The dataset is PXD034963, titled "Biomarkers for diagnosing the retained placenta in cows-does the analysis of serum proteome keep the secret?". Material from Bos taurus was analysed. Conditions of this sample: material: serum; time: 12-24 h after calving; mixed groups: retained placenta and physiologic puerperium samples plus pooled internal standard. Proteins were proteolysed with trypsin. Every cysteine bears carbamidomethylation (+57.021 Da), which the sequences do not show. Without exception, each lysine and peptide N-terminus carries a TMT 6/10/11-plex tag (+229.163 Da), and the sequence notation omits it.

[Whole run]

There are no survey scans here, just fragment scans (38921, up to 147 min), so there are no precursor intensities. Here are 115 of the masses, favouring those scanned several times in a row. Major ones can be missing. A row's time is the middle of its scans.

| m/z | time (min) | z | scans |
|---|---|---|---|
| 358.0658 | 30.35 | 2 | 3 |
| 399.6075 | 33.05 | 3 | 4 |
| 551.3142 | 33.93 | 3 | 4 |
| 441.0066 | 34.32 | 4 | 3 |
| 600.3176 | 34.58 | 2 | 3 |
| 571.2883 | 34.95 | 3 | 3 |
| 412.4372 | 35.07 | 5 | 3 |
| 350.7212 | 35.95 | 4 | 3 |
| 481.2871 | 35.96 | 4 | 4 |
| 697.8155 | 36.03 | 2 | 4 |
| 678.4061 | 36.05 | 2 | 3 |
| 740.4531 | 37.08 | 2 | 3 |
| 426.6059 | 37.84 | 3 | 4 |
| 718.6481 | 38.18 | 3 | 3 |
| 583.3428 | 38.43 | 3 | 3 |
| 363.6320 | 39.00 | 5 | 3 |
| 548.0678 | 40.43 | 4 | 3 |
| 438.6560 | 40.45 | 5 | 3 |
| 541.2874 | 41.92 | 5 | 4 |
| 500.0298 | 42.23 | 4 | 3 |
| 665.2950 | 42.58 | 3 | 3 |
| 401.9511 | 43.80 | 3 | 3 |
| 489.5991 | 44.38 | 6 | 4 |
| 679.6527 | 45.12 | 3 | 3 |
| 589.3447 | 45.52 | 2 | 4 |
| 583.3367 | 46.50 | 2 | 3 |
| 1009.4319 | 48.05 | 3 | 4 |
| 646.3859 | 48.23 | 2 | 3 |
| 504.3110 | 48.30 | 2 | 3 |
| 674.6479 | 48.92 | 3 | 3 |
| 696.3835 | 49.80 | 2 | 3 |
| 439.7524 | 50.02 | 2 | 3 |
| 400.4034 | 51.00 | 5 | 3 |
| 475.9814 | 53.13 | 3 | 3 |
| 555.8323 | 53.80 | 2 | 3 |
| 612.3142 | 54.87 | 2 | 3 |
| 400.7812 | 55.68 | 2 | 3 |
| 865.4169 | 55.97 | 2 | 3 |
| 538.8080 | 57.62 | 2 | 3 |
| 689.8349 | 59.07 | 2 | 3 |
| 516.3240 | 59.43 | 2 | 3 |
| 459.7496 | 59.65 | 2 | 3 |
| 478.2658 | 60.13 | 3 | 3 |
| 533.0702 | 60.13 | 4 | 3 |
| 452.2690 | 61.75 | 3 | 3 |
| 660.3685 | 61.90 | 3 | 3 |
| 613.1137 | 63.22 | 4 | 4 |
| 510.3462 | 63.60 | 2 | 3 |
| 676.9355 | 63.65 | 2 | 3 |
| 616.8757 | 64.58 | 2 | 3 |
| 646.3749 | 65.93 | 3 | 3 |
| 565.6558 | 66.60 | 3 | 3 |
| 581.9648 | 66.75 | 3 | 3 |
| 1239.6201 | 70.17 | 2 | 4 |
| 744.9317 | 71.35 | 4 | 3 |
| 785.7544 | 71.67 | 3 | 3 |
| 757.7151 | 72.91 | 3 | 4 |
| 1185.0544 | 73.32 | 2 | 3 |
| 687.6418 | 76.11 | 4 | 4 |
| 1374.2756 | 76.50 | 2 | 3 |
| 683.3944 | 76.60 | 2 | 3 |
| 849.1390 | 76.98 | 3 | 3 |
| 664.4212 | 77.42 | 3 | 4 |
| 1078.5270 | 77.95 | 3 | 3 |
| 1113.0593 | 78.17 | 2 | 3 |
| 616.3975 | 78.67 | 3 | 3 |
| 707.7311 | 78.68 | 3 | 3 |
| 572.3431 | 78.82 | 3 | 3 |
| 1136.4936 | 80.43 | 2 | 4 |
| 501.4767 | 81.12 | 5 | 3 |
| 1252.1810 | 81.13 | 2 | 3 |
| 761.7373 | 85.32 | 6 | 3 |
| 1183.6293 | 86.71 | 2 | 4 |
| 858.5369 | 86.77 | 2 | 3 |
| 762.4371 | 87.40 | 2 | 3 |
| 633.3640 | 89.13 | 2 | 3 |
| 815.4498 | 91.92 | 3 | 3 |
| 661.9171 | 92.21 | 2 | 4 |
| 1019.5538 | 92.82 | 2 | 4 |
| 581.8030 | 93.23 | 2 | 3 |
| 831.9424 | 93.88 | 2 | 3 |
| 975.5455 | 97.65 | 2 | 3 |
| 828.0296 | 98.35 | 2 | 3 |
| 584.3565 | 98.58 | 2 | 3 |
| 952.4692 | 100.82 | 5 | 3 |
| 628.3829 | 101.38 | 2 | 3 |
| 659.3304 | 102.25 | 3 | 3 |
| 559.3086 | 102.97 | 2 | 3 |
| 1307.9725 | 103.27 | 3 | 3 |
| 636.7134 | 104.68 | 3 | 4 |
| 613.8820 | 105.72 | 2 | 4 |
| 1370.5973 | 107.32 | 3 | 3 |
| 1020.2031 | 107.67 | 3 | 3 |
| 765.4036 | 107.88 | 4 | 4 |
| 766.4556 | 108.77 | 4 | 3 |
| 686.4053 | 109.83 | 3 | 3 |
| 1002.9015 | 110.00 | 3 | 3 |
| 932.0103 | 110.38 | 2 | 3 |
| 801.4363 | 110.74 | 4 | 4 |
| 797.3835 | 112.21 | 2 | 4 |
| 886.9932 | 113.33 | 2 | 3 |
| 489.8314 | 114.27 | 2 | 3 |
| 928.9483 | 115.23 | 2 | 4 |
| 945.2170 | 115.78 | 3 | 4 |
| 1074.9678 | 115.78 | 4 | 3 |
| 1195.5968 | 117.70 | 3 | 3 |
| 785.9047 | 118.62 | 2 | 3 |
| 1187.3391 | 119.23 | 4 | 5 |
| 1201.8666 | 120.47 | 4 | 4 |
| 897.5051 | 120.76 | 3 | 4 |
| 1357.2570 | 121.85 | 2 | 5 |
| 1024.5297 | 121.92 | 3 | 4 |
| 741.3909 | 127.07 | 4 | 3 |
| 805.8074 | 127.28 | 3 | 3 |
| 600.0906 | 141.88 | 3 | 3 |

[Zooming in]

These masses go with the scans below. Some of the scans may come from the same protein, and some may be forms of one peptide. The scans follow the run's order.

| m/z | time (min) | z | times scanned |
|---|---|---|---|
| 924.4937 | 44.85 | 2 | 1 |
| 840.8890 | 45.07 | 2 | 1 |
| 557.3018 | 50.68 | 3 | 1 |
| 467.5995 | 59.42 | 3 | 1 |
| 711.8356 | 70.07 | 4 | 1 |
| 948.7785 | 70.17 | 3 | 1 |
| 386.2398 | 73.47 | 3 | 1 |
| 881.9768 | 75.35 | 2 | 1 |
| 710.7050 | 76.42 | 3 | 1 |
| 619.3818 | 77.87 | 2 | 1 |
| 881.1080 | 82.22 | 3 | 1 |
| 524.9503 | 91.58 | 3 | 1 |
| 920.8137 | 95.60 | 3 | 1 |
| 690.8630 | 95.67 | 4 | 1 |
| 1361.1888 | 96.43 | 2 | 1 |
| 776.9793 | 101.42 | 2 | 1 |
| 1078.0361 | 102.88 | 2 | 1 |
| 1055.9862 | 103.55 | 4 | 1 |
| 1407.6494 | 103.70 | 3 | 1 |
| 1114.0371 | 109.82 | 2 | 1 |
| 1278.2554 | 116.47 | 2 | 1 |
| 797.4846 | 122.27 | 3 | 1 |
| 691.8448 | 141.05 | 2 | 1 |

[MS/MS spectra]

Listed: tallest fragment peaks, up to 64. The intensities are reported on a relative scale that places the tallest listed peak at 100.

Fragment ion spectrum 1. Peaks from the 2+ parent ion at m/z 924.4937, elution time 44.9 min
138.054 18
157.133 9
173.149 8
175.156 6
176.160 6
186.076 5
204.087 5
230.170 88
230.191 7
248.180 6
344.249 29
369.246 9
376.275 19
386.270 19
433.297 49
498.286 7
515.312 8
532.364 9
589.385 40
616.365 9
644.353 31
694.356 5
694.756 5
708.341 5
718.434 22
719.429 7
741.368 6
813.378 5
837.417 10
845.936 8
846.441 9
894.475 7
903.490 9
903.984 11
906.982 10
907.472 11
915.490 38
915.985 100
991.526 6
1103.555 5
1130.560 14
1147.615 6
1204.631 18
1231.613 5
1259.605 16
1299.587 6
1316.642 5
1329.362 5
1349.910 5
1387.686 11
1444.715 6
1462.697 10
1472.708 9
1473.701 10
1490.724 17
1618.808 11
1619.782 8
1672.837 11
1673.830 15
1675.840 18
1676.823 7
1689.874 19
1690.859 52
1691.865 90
Sequences that fit:
#1 REEGGVGSEEGVGK: 0.99
Protein: Primary amine oxidase, liver isozyme (Q29437)
Peak assignments:
915.99 → precursor-17(2+)
230.17 → cleaved tag
433.30 → y2
589.39 → y4
915.49 → precursor-18(2+)
644.35 → b3
718.43 → y5
386.27 → b1
376.28 → y1
1204.63 → y11
1259.61 → b10
1130.56 → b9
1462.70 → y13
1473.70 → b13 isotope
532.36 → y3
1472.71 → b13
616.37 → a3
515.31 → b2
498.29 → b2-17
1444.72 → y13-18
991.53 → y8
741.37 → b5-17
1299.59 → b11-17
1147.62 → y10
1231.61 → a10
1316.64 → b11
708.34 → b12(2+)

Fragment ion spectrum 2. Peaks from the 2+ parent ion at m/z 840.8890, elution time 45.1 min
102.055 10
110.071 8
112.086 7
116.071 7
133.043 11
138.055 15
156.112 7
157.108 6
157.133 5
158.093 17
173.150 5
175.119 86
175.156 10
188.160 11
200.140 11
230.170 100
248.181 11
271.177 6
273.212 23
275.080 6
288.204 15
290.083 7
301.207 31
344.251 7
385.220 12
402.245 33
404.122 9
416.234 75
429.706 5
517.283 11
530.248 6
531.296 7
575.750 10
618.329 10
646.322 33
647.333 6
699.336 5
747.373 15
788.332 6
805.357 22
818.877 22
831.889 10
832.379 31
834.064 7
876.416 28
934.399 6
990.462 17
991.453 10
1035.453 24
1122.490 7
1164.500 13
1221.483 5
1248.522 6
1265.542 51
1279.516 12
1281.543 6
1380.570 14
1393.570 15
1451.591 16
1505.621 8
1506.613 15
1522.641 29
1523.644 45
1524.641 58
Sequences that fit:
#1 ADTETENCENIR: 0.99
Protein: Mannose-binding protein C (MBL, O02659)
Peak assignments:
230.17 → cleaved tag
175.12 → y1
416.23 → b2
1265.54 → y10
646.32 → b4
402.25 → y3
832.38 → precursor-17(2+)
301.21 → b1
876.42 → b6
1035.45 → y8
273.21 → a1
805.36 → y6
158.09 → y1-17
990.46 → b7
747.37 → b5
1393.57 → b10
288.20 → y2
1380.57 → y11
1164.50 → y9
385.22 → y3-17
1279.52 → b9
517.28 → b3
133.04 → immonium C(cam)
831.89 → precursor-18(2+)
618.33 → a4
102.06 → immonium E
404.12 → internal ENC
290.08 → internal CE
112.09 → immonium R-17
531.30 → y4
1248.52 → y10-17
934.40 → y7
271.18 → y2-17
788.33 → y6-17
275.08 → internal NC
157.11 → y1-18

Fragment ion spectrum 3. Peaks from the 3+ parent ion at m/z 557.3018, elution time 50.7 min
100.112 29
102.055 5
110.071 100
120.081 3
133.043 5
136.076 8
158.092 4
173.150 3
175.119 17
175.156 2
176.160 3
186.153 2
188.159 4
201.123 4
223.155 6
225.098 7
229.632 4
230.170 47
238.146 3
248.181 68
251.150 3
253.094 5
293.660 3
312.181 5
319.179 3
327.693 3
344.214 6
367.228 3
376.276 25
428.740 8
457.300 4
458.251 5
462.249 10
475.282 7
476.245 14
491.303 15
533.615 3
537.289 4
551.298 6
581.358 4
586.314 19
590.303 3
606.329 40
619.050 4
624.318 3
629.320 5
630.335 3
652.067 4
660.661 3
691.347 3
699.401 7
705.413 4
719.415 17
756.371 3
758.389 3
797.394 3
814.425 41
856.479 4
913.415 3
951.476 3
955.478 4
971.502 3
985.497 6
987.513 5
Sequences that fit:
#1 NNQIDHIDDK: 0.99
Protein: Lumican (LUM, Q05443)
Peak assignments:
110.07 → immonium H
230.17 → cleaved tag
814.43 → b5
606.33 → y3
376.28 → y1
586.31 → b3
719.42 → y4
491.30 → y2
476.25 → b6(2+)
428.74 → y5(2+)
225.10 → internal DH-28
699.40 → b4
551.30 → precursor-18(3+)
223.16 → internal HI-28
344.21 → b1
253.09 → internal DH
458.25 → b2
856.48 → y5
251.15 → internal HI
971.50 → y6
951.48 → b6
797.39 → b5-17
590.30 → b8(2+)

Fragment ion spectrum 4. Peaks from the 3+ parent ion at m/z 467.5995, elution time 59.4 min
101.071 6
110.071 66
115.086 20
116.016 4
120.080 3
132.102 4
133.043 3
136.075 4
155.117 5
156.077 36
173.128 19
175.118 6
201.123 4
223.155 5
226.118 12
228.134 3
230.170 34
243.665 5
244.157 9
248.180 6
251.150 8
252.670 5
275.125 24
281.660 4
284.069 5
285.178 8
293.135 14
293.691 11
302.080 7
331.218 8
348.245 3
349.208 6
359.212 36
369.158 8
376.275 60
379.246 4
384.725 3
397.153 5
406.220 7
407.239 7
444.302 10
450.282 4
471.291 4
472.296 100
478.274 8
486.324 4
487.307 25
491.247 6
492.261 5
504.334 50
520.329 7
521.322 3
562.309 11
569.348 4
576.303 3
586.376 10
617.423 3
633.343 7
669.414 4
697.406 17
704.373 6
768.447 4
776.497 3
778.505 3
Sequences that fit:
#1 ELPQAAGVLHH: 0.99
Protein: Primary amine oxidase, liver isozyme (Q29437) (or a close relative)
Peak assignments:
472.30 → b2
110.07 → immonium H
156.08 → y1
359.21 → b1
230.17 → cleaved tag
275.13 → y2-18
697.41 → b4
293.14 → y2
226.12 → internal PQ
562.31 → y5
444.30 → a2
331.22 → a1
251.15 → internal LH
407.24 → internal GVLH
406.22 → y3
633.34 → y6
101.07 → immonium Q
223.16 → internal LH-28
768.45 → b5
569.35 → b3
669.41 → a4
281.66 → y5(2+)
228.13 → internal AGV

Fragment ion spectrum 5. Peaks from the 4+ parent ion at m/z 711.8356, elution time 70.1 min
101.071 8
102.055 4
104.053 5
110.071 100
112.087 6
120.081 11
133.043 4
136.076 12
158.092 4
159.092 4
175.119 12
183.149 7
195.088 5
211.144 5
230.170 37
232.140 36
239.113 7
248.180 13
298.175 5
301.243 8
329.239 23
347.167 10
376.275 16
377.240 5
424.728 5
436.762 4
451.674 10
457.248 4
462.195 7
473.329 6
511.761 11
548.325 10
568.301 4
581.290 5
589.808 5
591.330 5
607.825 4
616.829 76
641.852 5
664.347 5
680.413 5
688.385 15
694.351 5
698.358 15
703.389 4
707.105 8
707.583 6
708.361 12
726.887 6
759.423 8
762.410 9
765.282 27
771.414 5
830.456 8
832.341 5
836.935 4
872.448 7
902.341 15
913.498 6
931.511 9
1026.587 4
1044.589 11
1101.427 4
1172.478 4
Sequences that fit:
#1 VPFDAATLHTSTAMAAQHGMDDDGR: 0.99
Protein: Gelsolin (GSN, Q3SX14)
Peak assignments:
110.07 → immonium H
230.17 → cleaved tag
232.14 → y2
765.28 → y7
329.24 → b1
902.34 → y8
688.39 → b4
175.12 → y1
120.08 → immonium F
1044.59 → b8
451.67 → y8(2+)
347.17 → y3
762.41 → b13-18(2+)
931.51 → b7
101.07 → immonium Q
759.42 → b5
830.46 → b6
301.24 → a1
239.11 → internal HT
462.20 → y4
872.45 → b15(2+)
112.09 → immonium R-17
707.58 → precursor-17(4+)
913.50 → b7-18
726.89 → b12-18(2+)
771.41 → b13(2+)
832.34 → y16(2+)
104.05 → immonium M
591.33 → b9(2+)
641.85 → b10(2+)
195.09 → internal HG
836.94 → b14(2+)
1101.43 → y10
1026.59 → b8-18
1172.48 → y11
158.09 → y1-17

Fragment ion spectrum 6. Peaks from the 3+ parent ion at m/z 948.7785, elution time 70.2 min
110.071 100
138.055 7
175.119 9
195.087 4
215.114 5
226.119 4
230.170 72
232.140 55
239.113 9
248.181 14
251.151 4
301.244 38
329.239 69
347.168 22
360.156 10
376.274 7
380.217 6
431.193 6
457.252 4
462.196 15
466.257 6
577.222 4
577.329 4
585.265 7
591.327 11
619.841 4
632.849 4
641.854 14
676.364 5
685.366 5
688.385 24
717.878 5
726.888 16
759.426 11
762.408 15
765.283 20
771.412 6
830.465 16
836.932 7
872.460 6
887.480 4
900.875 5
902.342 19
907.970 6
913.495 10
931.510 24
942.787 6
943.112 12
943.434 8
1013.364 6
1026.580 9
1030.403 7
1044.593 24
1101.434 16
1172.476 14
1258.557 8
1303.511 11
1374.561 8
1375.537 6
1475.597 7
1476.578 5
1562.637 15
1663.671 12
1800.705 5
The same neutral mass as scan 5, in a different charge state and at about the same time. Recurring here: scan 5's y1, y2, y3, y4, y7, y8, y10 and y11.
Sequences that fit:
#1 VPFDAATLHTSTAMAAQHGMDDDGR: 0.99
Protein: Gelsolin (GSN, Q3SX14)
Peak assignments:
110.07 → immonium H
230.17 → cleaved tag
329.24 → b1
232.14 → y2
301.24 → a1
931.51 → b7
688.39 → b4
1044.59 → b8
347.17 → y3
765.28 → y7
902.34 → y8
726.89 → b12-18(2+)
830.47 → b6
1101.43 → y10
762.41 → b13-18(2+)
462.20 → y4
1562.64 → y15
641.85 → b10(2+)
1172.48 → y11
1663.67 → y16
943.11 → precursor-17(3+)
1303.51 → y12
591.33 → b9(2+)
759.43 → b5
360.16 → internal PFD
913.50 → b7-18
1026.58 → b8-18
239.11 → internal HT
175.12 → y1
1258.56 → y24(2+)
1374.56 → y13
1030.40 → y9
1475.60 → y14
836.93 → b14(2+)
942.79 → precursor-18(3+)
907.97 → b16(2+)
431.19 → internal PFDA
872.46 → b15(2+)
771.41 → b13(2+)
1013.36 → y9-17
676.36 → b11-18(2+)
900.88 → y17(2+)
215.11 → y2-17
685.37 → b11(2+)
251.15 → internal LH
577.22 → y5
195.09 → internal HG
632.85 → b10-18(2+)

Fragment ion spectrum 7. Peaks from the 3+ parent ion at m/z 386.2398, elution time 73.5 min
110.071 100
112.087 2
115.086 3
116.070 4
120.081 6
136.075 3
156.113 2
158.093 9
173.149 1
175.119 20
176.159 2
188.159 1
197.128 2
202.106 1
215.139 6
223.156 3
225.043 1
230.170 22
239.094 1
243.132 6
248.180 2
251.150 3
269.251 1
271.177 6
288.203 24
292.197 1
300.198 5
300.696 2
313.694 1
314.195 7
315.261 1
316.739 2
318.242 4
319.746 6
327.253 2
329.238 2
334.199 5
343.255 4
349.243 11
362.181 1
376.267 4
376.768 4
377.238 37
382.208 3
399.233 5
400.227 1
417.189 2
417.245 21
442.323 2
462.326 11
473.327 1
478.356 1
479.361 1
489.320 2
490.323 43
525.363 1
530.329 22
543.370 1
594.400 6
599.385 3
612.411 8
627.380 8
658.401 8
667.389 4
Sequences that fit:
#1 FLHIELR: 0.99
Protein: Multifunctional fusion protein (PPBP, F1MD83)
Peak assignments:
110.07 → immonium H
490.32 → b2
377.24 → b1
288.20 → y2
230.17 → cleaved tag
530.33 → y4
417.25 → y3
175.12 → y1
462.33 → a2
349.24 → a1
158.09 → y1-17
627.38 → b3
314.20 → b3(2+)
120.08 → immonium F
243.13 → internal IE
215.14 → internal IE-28
271.18 → y2-17
334.20 → y5(2+)
399.23 → y3-18
667.39 → y5
599.39 → a3
223.16 → internal LH-28
251.15 → internal LH
112.09 → immonium R-17

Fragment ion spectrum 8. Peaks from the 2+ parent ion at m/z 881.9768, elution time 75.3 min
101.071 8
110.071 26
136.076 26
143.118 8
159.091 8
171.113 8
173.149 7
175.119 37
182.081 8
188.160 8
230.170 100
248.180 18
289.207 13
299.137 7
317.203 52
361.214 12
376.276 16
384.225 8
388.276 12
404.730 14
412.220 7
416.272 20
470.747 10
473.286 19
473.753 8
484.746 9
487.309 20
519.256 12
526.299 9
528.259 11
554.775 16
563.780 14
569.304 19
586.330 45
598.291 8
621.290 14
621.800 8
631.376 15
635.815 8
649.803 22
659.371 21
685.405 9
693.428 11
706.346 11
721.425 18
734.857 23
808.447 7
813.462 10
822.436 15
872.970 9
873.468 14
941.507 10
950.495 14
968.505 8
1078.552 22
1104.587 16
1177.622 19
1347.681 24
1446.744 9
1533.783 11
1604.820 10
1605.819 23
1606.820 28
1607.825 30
Sequences that fit:
#1 SVGWYQQVPGSGLR: 0.99
Protein: Ig lamda chain variable region (A0A6B9SEF7)
Peak assignments:
230.17 → cleaved tag
317.20 → b1
586.33 → y6
175.12 → y1
136.08 → immonium Y
1347.68 → y12
1078.55 → b7
659.37 → b4
416.27 → b2
569.30 → y6-17
1177.62 → b8
1104.59 → y10
631.38 → a4
822.44 → b5
873.47 → precursor-17(2+)
950.50 → b6
289.21 → a1
519.26 → internal YQQV
388.28 → a2
813.46 → y8
872.97 → precursor-18(2+)
685.41 → y7
1446.74 → y13
101.07 → immonium Q
171.11 → internal GL
143.12 → internal GL-28
159.09 → immonium W
412.22 → internal PGSGL
299.14 → internal PGSG

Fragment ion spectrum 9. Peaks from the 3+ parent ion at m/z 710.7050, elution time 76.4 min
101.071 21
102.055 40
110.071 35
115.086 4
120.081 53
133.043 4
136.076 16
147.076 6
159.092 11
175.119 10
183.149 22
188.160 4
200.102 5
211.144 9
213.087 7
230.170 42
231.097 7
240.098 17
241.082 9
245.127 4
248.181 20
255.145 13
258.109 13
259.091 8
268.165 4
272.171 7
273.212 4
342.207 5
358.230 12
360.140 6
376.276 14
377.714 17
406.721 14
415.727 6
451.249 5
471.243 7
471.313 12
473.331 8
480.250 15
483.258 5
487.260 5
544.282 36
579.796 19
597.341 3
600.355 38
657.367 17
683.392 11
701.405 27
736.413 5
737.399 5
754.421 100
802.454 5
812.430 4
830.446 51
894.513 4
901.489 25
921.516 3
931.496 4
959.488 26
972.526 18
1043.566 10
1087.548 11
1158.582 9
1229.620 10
Sequences that fit:
#1 QLETEEQAAFPLGGASPR: 0.99
Protein: Primary amine oxidase, liver isozyme (Q29437) (or a close relative)
Peak assignments:
754.42 → y8
120.08 → immonium F
830.45 → b5
230.17 → cleaved tag
102.06 → immonium E
600.36 → b3
544.28 → y6
701.41 → b4
959.49 → b6
901.49 → y9
183.15 → internal PL-28
101.07 → immonium Q
972.53 → y10
240.10 → internal EQ-18
657.37 → y7
377.71 → y8(2+)
255.15 → y2-17
258.11 → internal EQ
358.23 → b1
471.31 → b2
1087.55 → b7
683.39 → b4-18
1043.57 → y11
1229.62 → b9
175.12 → y1
211.14 → internal PL
1158.58 → b8
241.08 → internal EE-18
259.09 → internal EE
213.09 → internal ET-18
272.17 → y2
231.10 → internal ET
360.14 → internal ETE
487.26 → y5
451.25 → y9(2+)
737.40 → y8-17
200.10 → internal QA
802.45 → a5
483.26 → internal PLGGAS
736.41 → y8-18
931.50 → a6
245.13 → internal FP
268.17 → internal PLG
812.43 → b5-18

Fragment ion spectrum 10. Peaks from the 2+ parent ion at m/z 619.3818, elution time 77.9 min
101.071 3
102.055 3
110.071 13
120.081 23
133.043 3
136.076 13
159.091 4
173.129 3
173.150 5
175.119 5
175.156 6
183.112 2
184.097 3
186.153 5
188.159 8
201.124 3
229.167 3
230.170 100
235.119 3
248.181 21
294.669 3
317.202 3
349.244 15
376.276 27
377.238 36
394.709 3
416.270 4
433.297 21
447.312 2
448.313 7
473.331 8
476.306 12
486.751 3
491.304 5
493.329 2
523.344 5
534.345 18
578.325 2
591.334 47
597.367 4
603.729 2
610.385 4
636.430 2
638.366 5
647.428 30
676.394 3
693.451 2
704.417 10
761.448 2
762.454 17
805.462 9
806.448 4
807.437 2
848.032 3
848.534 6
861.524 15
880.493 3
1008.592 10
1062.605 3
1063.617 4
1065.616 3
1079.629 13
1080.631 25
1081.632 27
Sequences that fit:
#1 FVDLTGK: 0.99
Protein: Mannose-binding protein C (MBL, O02659)
Peak assignments:
230.17 → cleaved tag
591.33 → b3
377.24 → b1
647.43 → y4
376.28 → y1
120.08 → immonium F
433.30 → y2
534.35 → y3
762.45 → y5
861.52 → y6
349.24 → a1
476.31 → b2
704.42 → b4
805.46 → b5
448.31 → a2
416.27 → y2-17

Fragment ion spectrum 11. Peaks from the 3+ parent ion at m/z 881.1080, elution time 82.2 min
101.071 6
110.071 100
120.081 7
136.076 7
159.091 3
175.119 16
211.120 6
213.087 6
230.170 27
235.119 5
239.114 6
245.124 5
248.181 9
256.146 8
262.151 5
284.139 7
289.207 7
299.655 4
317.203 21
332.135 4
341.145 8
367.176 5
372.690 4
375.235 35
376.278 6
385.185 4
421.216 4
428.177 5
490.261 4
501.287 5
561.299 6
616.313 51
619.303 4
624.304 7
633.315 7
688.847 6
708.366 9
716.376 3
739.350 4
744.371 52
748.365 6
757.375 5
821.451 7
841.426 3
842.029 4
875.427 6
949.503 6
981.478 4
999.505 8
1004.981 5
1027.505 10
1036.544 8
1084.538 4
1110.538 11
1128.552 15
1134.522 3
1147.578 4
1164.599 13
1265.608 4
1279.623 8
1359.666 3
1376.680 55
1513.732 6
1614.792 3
Sequences that fit:
#1 SPSDQPWTHPDQSQLFADLSR: 0.90
Protein: Primary amine oxidase, liver isozyme (Q29437)
Peak assignments:
110.07 → immonium H
1376.68 → y12
744.37 → b5
616.31 → b4
375.24 → y3
230.17 → cleaved tag
317.20 → b1
175.12 → y1
1128.55 → b8
1164.60 → y10
1110.54 → b8-18
1027.51 → b7
708.37 → y6
256.15 → internal PW-28
341.15 → internal DQP
999.51 → a7
1036.54 → y9
1279.62 → y11
284.14 → internal PW
120.08 → immonium F
821.45 → y7
624.30 → b9-18(2+)
289.21 → a1
633.32 → b9(2+)
101.07 → immonium Q
748.37 → y13-18(2+)
1513.73 → y13
688.85 → y12(2+)
239.11 → internal TH
875.43 → precursor-17(3+)
213.09 → internal PD
561.30 → y5
949.50 → y8
211.12 → internal TH-28
235.12 → internal HP
428.18 → internal PSDQ
1004.98 → y17-17(2+)
367.18 → internal PWT-18
757.38 → y13(2+)
262.15 → y2
501.29 → b3
245.12 → y2-17
739.35 → b11(2+)
1147.58 → y10-17
1265.61 → b9
490.26 → y4
385.19 → internal PWT
716.38 → a5
841.43 → b6
159.09 → immonium W
1614.79 → y14

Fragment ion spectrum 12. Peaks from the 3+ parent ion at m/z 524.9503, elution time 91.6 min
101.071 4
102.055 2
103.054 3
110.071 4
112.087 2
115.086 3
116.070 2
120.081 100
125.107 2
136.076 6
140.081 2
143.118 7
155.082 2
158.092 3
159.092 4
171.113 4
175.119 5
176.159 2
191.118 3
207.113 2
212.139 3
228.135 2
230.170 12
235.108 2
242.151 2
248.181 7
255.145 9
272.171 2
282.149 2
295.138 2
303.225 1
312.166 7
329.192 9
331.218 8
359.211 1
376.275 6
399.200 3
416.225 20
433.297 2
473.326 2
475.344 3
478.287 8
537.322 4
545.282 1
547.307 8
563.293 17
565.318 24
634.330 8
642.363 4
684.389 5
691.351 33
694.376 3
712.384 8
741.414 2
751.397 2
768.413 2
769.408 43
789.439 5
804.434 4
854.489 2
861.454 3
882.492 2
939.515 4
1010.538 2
Sequences that fit:
#1 TFSFGLGAFSGPR: 0.99
Protein: Primary amine oxidase, liver isozyme (Q29437) (or a close relative)
Peak assignments:
120.08 → immonium F
769.41 → b5
691.35 → y7
565.32 → b3
416.23 → y4
563.29 → y5
230.17 → cleaved tag
255.15 → y2-17
329.19 → y3
547.31 → b3-18
712.38 → b4
478.29 → b2
634.33 → y6
331.22 → b1
143.12 → internal GL-28
312.17 → y3-17
175.12 → y1
684.39 → a4
939.52 → b7
171.11 → internal GL
537.32 → a3
804.43 → y8
399.20 → y4-17
158.09 → y1-17
694.38 → b4-18
861.45 → y9
112.09 → immonium R-17
207.11 → internal FS-28
882.49 → b6
272.17 → y2
751.40 → b5-18
235.11 → internal FS
242.15 → internal LGA
741.41 → a5
228.14 → internal GLG
282.15 → y5(2+)
155.08 → internal GP
303.23 → a1
545.28 → y5-18

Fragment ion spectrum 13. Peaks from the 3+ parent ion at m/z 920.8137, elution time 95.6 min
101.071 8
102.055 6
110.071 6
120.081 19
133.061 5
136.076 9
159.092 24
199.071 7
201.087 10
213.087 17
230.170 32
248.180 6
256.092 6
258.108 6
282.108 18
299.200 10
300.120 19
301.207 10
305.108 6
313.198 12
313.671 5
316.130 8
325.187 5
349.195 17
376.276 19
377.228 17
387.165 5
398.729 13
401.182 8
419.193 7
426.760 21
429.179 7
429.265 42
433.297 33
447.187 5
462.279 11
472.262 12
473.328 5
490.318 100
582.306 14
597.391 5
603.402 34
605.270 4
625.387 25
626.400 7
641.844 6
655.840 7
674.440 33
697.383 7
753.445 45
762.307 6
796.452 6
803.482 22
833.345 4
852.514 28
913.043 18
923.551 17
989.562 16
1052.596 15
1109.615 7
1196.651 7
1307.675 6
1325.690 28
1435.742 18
Sequences that fit:
#1 AQPVQVAEGSEPDSFWEALGGK: 0.99
Protein: Gelsolin (GSN, Q3SX14)
Peak assignments:
490.32 → y3
753.45 → b5
429.27 → b2
603.40 → y4
433.30 → y2
674.44 → y5
230.17 → cleaved tag
852.51 → b6
1325.69 → b11
625.39 → b4
159.09 → immonium W
803.48 → y6
376.28 → y1
300.12 → internal PDS
120.08 → immonium F
282.11 → internal PDS-18
1435.74 → y11
923.55 → b7
213.09 → internal PD
989.56 → y7
1052.60 → b8
201.09 → internal AE
301.21 → b1
316.13 → internal WE
101.07 → immonium Q
1196.65 → b10
1109.62 → b9
1307.68 → b11-18
102.06 → immonium E
258.11 → internal AEG
762.31 → internal PDSFWE
597.39 → a4
387.17 → internal WEA
325.19 → internal QPV
447.19 → internal PDSF

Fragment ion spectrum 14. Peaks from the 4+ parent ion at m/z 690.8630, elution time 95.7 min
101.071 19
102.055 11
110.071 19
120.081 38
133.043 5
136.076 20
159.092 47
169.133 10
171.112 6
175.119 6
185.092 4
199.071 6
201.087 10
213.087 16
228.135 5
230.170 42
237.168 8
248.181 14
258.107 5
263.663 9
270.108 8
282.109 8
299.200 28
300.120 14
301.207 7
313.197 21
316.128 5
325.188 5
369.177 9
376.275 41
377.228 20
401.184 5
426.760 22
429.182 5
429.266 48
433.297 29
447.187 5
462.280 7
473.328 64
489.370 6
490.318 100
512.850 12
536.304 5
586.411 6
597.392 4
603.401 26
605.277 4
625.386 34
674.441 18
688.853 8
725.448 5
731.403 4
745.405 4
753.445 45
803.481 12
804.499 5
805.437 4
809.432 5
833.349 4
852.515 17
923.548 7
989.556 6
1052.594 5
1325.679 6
The same neutral mass as scan 13, at another charge and at about the same time. Shared peaks include scan 13's b11, y1, y2, y3, y4, y5, y6 and y7.
Sequences that fit:
#1 AQPVQVAEGSEPDSFWEALGGK: 0.99
Protein: Gelsolin (GSN, Q3SX14)
Peak assignments:
490.32 → y3
429.27 → b2
159.09 → immonium W
753.45 → b5
230.17 → cleaved tag
376.28 → y1
120.08 → immonium F
625.39 → b4
433.30 → y2
603.40 → y4
101.07 → immonium Q
674.44 → y5
852.52 → b6
213.09 → internal PD
300.12 → internal PDS
803.48 → y6
102.06 → immonium E
201.09 → internal AE
282.11 → internal PDS-18
923.55 → b7
301.21 → b1
171.11 → internal VA
989.56 → y7
1325.68 → b11
1052.59 → b8
316.13 → internal WE
447.19 → internal PDSF
325.19 → internal QPV
258.11 → internal AEG
725.45 → a5
228.14 → internal VQ
597.39 → a4
185.09 → internal PD-28

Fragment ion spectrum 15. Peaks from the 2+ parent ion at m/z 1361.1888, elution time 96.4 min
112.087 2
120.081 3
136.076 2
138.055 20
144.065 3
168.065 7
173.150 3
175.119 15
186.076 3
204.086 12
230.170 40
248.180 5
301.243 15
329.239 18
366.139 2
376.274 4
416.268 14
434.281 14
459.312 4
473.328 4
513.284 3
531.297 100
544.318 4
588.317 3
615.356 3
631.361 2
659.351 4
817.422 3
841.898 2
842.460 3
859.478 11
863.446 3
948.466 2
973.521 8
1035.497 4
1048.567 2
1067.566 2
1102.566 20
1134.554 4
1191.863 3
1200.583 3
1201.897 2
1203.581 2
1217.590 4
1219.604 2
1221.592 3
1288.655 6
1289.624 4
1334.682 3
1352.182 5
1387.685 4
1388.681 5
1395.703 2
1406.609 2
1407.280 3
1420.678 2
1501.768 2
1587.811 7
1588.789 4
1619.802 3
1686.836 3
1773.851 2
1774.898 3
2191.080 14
Sequences that fit:
#1 VSN[Deamidated]GAGTMSVSLVADENPFAQGALR: 0.99
Protein: Gelsolin (GSN, Q3SX14)
Peak assignments:
531.30 → b3
230.17 → cleaved tag
1102.57 → y10
329.24 → b1
301.24 → a1
175.12 → y1
416.27 → b2
2191.08 → y22
859.48 → y8
973.52 → y9
1587.81 → y15
1352.18 → precursor-18(2+)
1388.68 → y13 isotope
544.32 → y5
659.35 → b5
1035.50 → b9
1387.69 → y13
1217.59 → y11
1619.80 → b15
615.36 → y6
588.32 → b4
1334.68 → b12
120.08 → immonium F
513.28 → b3-18
1221.59 → b11
817.42 → b7
631.36 → a5
948.47 → b8
112.09 → immonium R-17
1203.58 → b11-18

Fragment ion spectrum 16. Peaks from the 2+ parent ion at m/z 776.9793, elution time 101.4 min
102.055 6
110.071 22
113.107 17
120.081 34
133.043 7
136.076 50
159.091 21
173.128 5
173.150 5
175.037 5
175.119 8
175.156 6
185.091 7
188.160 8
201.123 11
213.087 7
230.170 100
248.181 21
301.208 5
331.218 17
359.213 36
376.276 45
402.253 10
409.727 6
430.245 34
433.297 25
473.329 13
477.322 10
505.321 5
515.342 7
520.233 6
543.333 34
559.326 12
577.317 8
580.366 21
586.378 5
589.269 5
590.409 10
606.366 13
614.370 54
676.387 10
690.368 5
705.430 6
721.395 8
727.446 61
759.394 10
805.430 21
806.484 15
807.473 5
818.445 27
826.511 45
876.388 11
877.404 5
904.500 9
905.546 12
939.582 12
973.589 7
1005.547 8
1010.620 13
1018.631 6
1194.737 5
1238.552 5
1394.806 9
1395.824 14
Sequences that fit:
#1 EALAIVFFGK: 0.99
Protein: a variant or close relative of Primary amine oxidase, liver isozyme (Q29437)
Peak assignments:
230.17 → cleaved tag
727.45 → b5
614.37 → b4
826.51 → b6
376.28 → y1
359.21 → b1
120.08 → immonium F
430.25 → b2
543.33 → b3
433.30 → y2
580.37 → y3
331.22 → a1
1010.62 → y7
939.58 → y6
402.25 → a2
973.59 → b7
515.34 → a3
102.06 → immonium E
1194.74 → y9
586.38 → a4

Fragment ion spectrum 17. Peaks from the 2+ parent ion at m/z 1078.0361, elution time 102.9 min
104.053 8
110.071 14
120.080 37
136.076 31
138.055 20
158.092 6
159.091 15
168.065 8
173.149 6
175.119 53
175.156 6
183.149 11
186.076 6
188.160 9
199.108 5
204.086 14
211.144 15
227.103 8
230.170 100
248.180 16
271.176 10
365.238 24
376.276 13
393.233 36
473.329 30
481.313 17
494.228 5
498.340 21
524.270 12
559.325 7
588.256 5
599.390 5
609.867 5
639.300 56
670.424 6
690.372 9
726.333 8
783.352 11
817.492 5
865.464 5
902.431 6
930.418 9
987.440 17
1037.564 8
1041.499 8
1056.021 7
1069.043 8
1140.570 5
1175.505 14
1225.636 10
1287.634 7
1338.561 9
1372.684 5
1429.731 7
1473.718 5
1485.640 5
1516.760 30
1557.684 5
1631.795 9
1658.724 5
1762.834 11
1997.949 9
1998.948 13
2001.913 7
Sequences that fit:
#1 YMDSGFGMGYFATPLIR: 0.99
Protein: Primary amine oxidase, liver isozyme (Q29437)
Peak assignments:
230.17 → cleaved tag
639.30 → b3
175.12 → y1
120.08 → immonium F
393.23 → b1
136.08 → immonium Y
1516.76 → y14
365.24 → a1
498.34 → y4
987.44 → b7
481.31 → y4-17
211.14 → internal PL
1175.51 → b9
524.27 → b2
183.15 → internal PL-28
783.35 → b5
1762.83 → y16
1225.64 → y11
271.18 → y2-17
1631.80 → y15
1338.56 → b10
930.42 → b6
1037.56 → y9
104.05 → immonium M
726.33 → b4
1429.73 → y13
158.09 → y1-17
670.42 → y6
902.43 → a6
817.49 → y7
1485.64 → b11
599.39 → y5
199.11 → internal TP

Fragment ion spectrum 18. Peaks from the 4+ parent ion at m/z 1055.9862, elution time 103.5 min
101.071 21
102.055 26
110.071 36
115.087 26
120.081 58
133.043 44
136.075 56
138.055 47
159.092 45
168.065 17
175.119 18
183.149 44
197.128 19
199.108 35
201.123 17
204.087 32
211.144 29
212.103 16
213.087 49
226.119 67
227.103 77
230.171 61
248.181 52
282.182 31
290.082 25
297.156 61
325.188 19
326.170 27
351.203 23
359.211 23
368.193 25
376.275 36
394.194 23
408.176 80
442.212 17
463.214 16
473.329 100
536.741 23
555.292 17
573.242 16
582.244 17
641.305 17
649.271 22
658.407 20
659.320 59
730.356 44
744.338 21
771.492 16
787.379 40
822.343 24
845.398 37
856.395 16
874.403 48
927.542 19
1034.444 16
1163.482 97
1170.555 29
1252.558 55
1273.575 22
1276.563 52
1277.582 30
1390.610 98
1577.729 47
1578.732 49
Sequences that fit:
#1 EGQDAGSCEINPLACLPQAATCAPDLPVFSHGGYPEY: 0.90
Protein: Primary amine oxidase, liver isozyme (Q29437)
Peak assignments:
1390.61 → b11
1163.48 → b9
408.18 → y3
297.16 → internal PQA
230.17 → cleaved tag
659.32 → b4
120.08 → immonium F
136.08 → immonium Y
1252.56 → y11
1276.56 → b10
1578.73 → y14 isotope
874.40 → b7
1577.73 → y14
730.36 → b5
133.04 → immonium C(cam)
787.38 → b6
110.07 → immonium H
282.18 → internal PLA
326.17 → internal PDL
102.06 → immonium E
368.19 → internal PQAA
822.34 → y7
359.21 → b1
101.07 → immonium Q
325.19 → internal INP
442.21 → internal PLAC
641.31 → b4-18
555.29 → internal PLACL
1034.44 → b8
856.40 → b7-18

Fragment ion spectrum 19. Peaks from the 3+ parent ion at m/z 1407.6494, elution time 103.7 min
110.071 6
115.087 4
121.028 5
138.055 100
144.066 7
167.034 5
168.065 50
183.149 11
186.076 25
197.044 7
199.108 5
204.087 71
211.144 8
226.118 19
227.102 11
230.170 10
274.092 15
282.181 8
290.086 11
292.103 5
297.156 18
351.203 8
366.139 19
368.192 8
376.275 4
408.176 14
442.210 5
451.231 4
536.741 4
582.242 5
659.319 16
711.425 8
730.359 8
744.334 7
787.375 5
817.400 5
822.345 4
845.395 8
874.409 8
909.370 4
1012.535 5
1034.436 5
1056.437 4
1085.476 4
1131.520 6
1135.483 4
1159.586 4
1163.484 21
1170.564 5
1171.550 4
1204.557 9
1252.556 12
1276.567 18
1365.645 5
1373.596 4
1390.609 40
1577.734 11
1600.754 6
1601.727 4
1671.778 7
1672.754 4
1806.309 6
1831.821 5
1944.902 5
The same neutral mass as scan 18, in a different charge state and at about the same time. The peaks in common include that scan's b8, b9, b10, b11, y3, y7, y11 and y14.
Sequences that fit:
#1 EGQDAGSCEINPLACLPQAATCAPDLPVFSHGGYPEY: 0.99
Protein: Primary amine oxidase, liver isozyme (Q29437)
Peak assignments:
1390.61 → b11
1163.48 → b9
1276.57 → b10
297.16 → internal PQA
659.32 → b4
408.18 → y3
1252.56 → y11
1577.73 → y14
230.17 → cleaved tag
368.19 → internal PQAA
730.36 → b5
282.18 → internal PLA
874.41 → b7
1671.78 → b14
110.07 → immonium H
1600.75 → b13
787.38 → b6
1944.90 → b16
1831.82 → b15
442.21 → internal PLAC
1034.44 → b8
1365.65 → y12
1373.60 → b11-17
909.37 → y8
1056.44 → y9
1135.48 → a9
822.35 → y7

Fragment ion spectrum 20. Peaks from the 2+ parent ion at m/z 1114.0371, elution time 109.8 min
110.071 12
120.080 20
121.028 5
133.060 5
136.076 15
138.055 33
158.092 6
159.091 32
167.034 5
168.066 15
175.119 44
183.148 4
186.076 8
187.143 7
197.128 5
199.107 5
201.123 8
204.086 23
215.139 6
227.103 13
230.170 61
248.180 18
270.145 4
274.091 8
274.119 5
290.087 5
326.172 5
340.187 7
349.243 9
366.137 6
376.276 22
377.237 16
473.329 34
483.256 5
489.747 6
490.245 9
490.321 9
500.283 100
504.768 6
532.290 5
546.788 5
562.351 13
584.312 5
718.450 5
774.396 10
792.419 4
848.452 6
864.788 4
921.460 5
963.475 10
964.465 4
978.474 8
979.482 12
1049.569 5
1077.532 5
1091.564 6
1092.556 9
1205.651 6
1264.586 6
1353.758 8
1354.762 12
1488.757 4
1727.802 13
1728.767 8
Sequences that fit:
#1 FLGWDDNYWSVDPLDR: 0.85
Protein: Gelsolin (GSN, Q3SX14)
Peak assignments:
500.28 → y4
230.17 → cleaved tag
175.12 → y1
159.09 → immonium W
120.08 → immonium F
377.24 → b1
136.08 → immonium Y
1727.80 → b12
963.48 → b6
349.24 → a1
490.32 → b2
848.45 → b5
1264.59 → y10
158.09 → y1-17
483.26 → y4-17
326.17 → internal DPL
1077.53 → b7

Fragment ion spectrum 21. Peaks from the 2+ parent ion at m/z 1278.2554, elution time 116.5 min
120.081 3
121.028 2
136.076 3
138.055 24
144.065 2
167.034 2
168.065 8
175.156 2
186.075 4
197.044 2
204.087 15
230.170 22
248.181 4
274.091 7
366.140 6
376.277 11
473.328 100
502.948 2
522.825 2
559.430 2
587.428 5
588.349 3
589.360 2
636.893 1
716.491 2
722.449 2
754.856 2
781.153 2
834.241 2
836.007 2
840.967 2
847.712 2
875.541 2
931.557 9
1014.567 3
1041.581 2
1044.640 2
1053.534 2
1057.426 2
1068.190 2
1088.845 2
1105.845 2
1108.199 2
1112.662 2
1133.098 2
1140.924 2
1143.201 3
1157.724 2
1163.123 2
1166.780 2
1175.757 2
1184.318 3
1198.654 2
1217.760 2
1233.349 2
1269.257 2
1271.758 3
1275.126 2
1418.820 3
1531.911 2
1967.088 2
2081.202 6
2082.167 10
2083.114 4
Sequences that fit: no peptide assigned

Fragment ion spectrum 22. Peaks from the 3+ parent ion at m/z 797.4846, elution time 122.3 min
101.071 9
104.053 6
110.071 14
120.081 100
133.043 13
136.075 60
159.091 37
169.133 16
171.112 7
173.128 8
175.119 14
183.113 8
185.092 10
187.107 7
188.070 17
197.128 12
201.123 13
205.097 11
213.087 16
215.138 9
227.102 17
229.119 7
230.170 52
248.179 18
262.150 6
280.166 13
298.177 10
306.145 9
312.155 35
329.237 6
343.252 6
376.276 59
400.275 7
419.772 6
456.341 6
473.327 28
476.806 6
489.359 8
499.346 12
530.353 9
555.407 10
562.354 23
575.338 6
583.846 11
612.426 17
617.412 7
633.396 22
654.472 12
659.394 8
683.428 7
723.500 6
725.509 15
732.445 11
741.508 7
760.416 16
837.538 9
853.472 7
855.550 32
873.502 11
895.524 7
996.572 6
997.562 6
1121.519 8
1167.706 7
Sequences that fit:
#1 LLVVSNPVDILTYVAWK with an M+2 precursor: 0.99
Protein: L-lactate dehydrogenase A chain (LDHA, P19858) (or a close relative)
Peak assignments:
136.08 → immonium Y
376.28 → y1
230.17 → cleaved tag
159.09 → immonium W
312.16 → internal PVD
855.55 → b6
562.35 → y2
633.40 → y3
654.47 → b4
555.41 → b3
837.54 → b6-18
741.51 → b5
895.52 → y5
456.34 → b2
343.25 → b1
723.50 → b5-18
996.57 → y6

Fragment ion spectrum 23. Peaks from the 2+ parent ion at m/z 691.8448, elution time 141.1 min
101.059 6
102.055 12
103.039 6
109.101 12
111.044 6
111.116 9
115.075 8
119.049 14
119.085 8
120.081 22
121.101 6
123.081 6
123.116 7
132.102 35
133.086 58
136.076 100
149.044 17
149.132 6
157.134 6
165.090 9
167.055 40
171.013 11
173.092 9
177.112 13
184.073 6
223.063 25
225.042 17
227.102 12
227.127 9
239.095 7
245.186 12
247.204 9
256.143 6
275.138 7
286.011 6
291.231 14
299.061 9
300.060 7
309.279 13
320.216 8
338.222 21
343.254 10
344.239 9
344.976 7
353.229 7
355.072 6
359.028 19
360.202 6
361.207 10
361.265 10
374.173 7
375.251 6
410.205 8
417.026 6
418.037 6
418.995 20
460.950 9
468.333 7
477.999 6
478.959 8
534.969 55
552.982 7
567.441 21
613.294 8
Sequences that fit: no confident match

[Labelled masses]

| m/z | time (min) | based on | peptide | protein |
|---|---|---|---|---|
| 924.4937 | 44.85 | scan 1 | REEGGVGSEEGVGK | Primary amine oxidase, liver isozyme (Q29437) |
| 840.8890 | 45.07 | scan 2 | ADTETENCENIR | MBL |
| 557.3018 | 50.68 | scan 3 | NNQIDHIDDK | LUM |
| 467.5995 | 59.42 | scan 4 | ELPQAAGVLHH | Primary amine oxidase, liver isozyme (Q29437) (or a close relative) |
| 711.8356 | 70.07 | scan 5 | VPFDAATLHTSTAMAAQHGMDDDGR | GSN |
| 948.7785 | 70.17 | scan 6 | VPFDAATLHTSTAMAAQHGMDDDGR | GSN |
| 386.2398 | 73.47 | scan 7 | FLHIELR | PPBP |
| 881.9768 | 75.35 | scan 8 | SVGWYQQVPGSGLR | Ig lamda chain variable region (A0A6B9SEF7) |
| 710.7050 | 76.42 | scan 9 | QLETEEQAAFPLGGASPR | Primary amine oxidase, liver isozyme (Q29437) (or a close relative) |
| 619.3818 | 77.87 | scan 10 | FVDLTGK | MBL |
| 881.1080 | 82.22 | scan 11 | SPSDQPWTHPDQSQLFADLSR | Primary amine oxidase, liver isozyme (Q29437) |
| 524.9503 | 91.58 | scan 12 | TFSFGLGAFSGPR | Primary amine oxidase, liver isozyme (Q29437) (or a close relative) |
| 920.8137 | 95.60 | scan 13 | AQPVQVAEGSEPDSFWEALGGK | GSN |
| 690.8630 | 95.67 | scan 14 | AQPVQVAEGSEPDSFWEALGGK | GSN |
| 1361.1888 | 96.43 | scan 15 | VSN[Deamidated]GAGTMSVSLVADENPFAQGALR | GSN |
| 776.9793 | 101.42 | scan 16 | EALAIVFFGK | a variant or close relative of Primary amine oxidase, liver isozyme (Q29437) |
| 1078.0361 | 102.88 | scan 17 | YMDSGFGMGYFATPLIR | Primary amine oxidase, liver isozyme (Q29437) |
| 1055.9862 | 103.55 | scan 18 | EGQDAGSCEINPLACLPQAATCAPDLPVFSHGGYPEY | Primary amine oxidase, liver isozyme (Q29437) |
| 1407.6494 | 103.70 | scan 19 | EGQDAGSCEINPLACLPQAATCAPDLPVFSHGGYPEY | Primary amine oxidase, liver isozyme (Q29437) |
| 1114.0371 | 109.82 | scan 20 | FLGWDDNYWSVDPLDR | GSN |
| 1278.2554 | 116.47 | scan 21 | no label | - |
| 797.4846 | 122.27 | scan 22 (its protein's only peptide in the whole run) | LLVVSNPVDILTYVAWK with an M+2 precursor | LDHA (or a close relative) (rests on one peptide) |
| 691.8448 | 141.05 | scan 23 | no label | - |

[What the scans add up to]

- Scans 1, 4, 9, 11, 12, 16, 17, 18 and 19: 8 peptides of Primary amine oxidase, liver isozyme (Q29437) or of its close relatives.
- Scans 2 and 10: 2 peptides of Mannose-binding protein C (MBL, O02659). These scans cover residues 20-31 and 196-202 of its 249 residues.
- Scans 5, 6, 13, 14, 15 and 20: 4 peptides of Gelsolin (GSN, Q3SX14). These scans cover residues 252-276, 369-393, 576-597 and 709-724 of its 731 residues.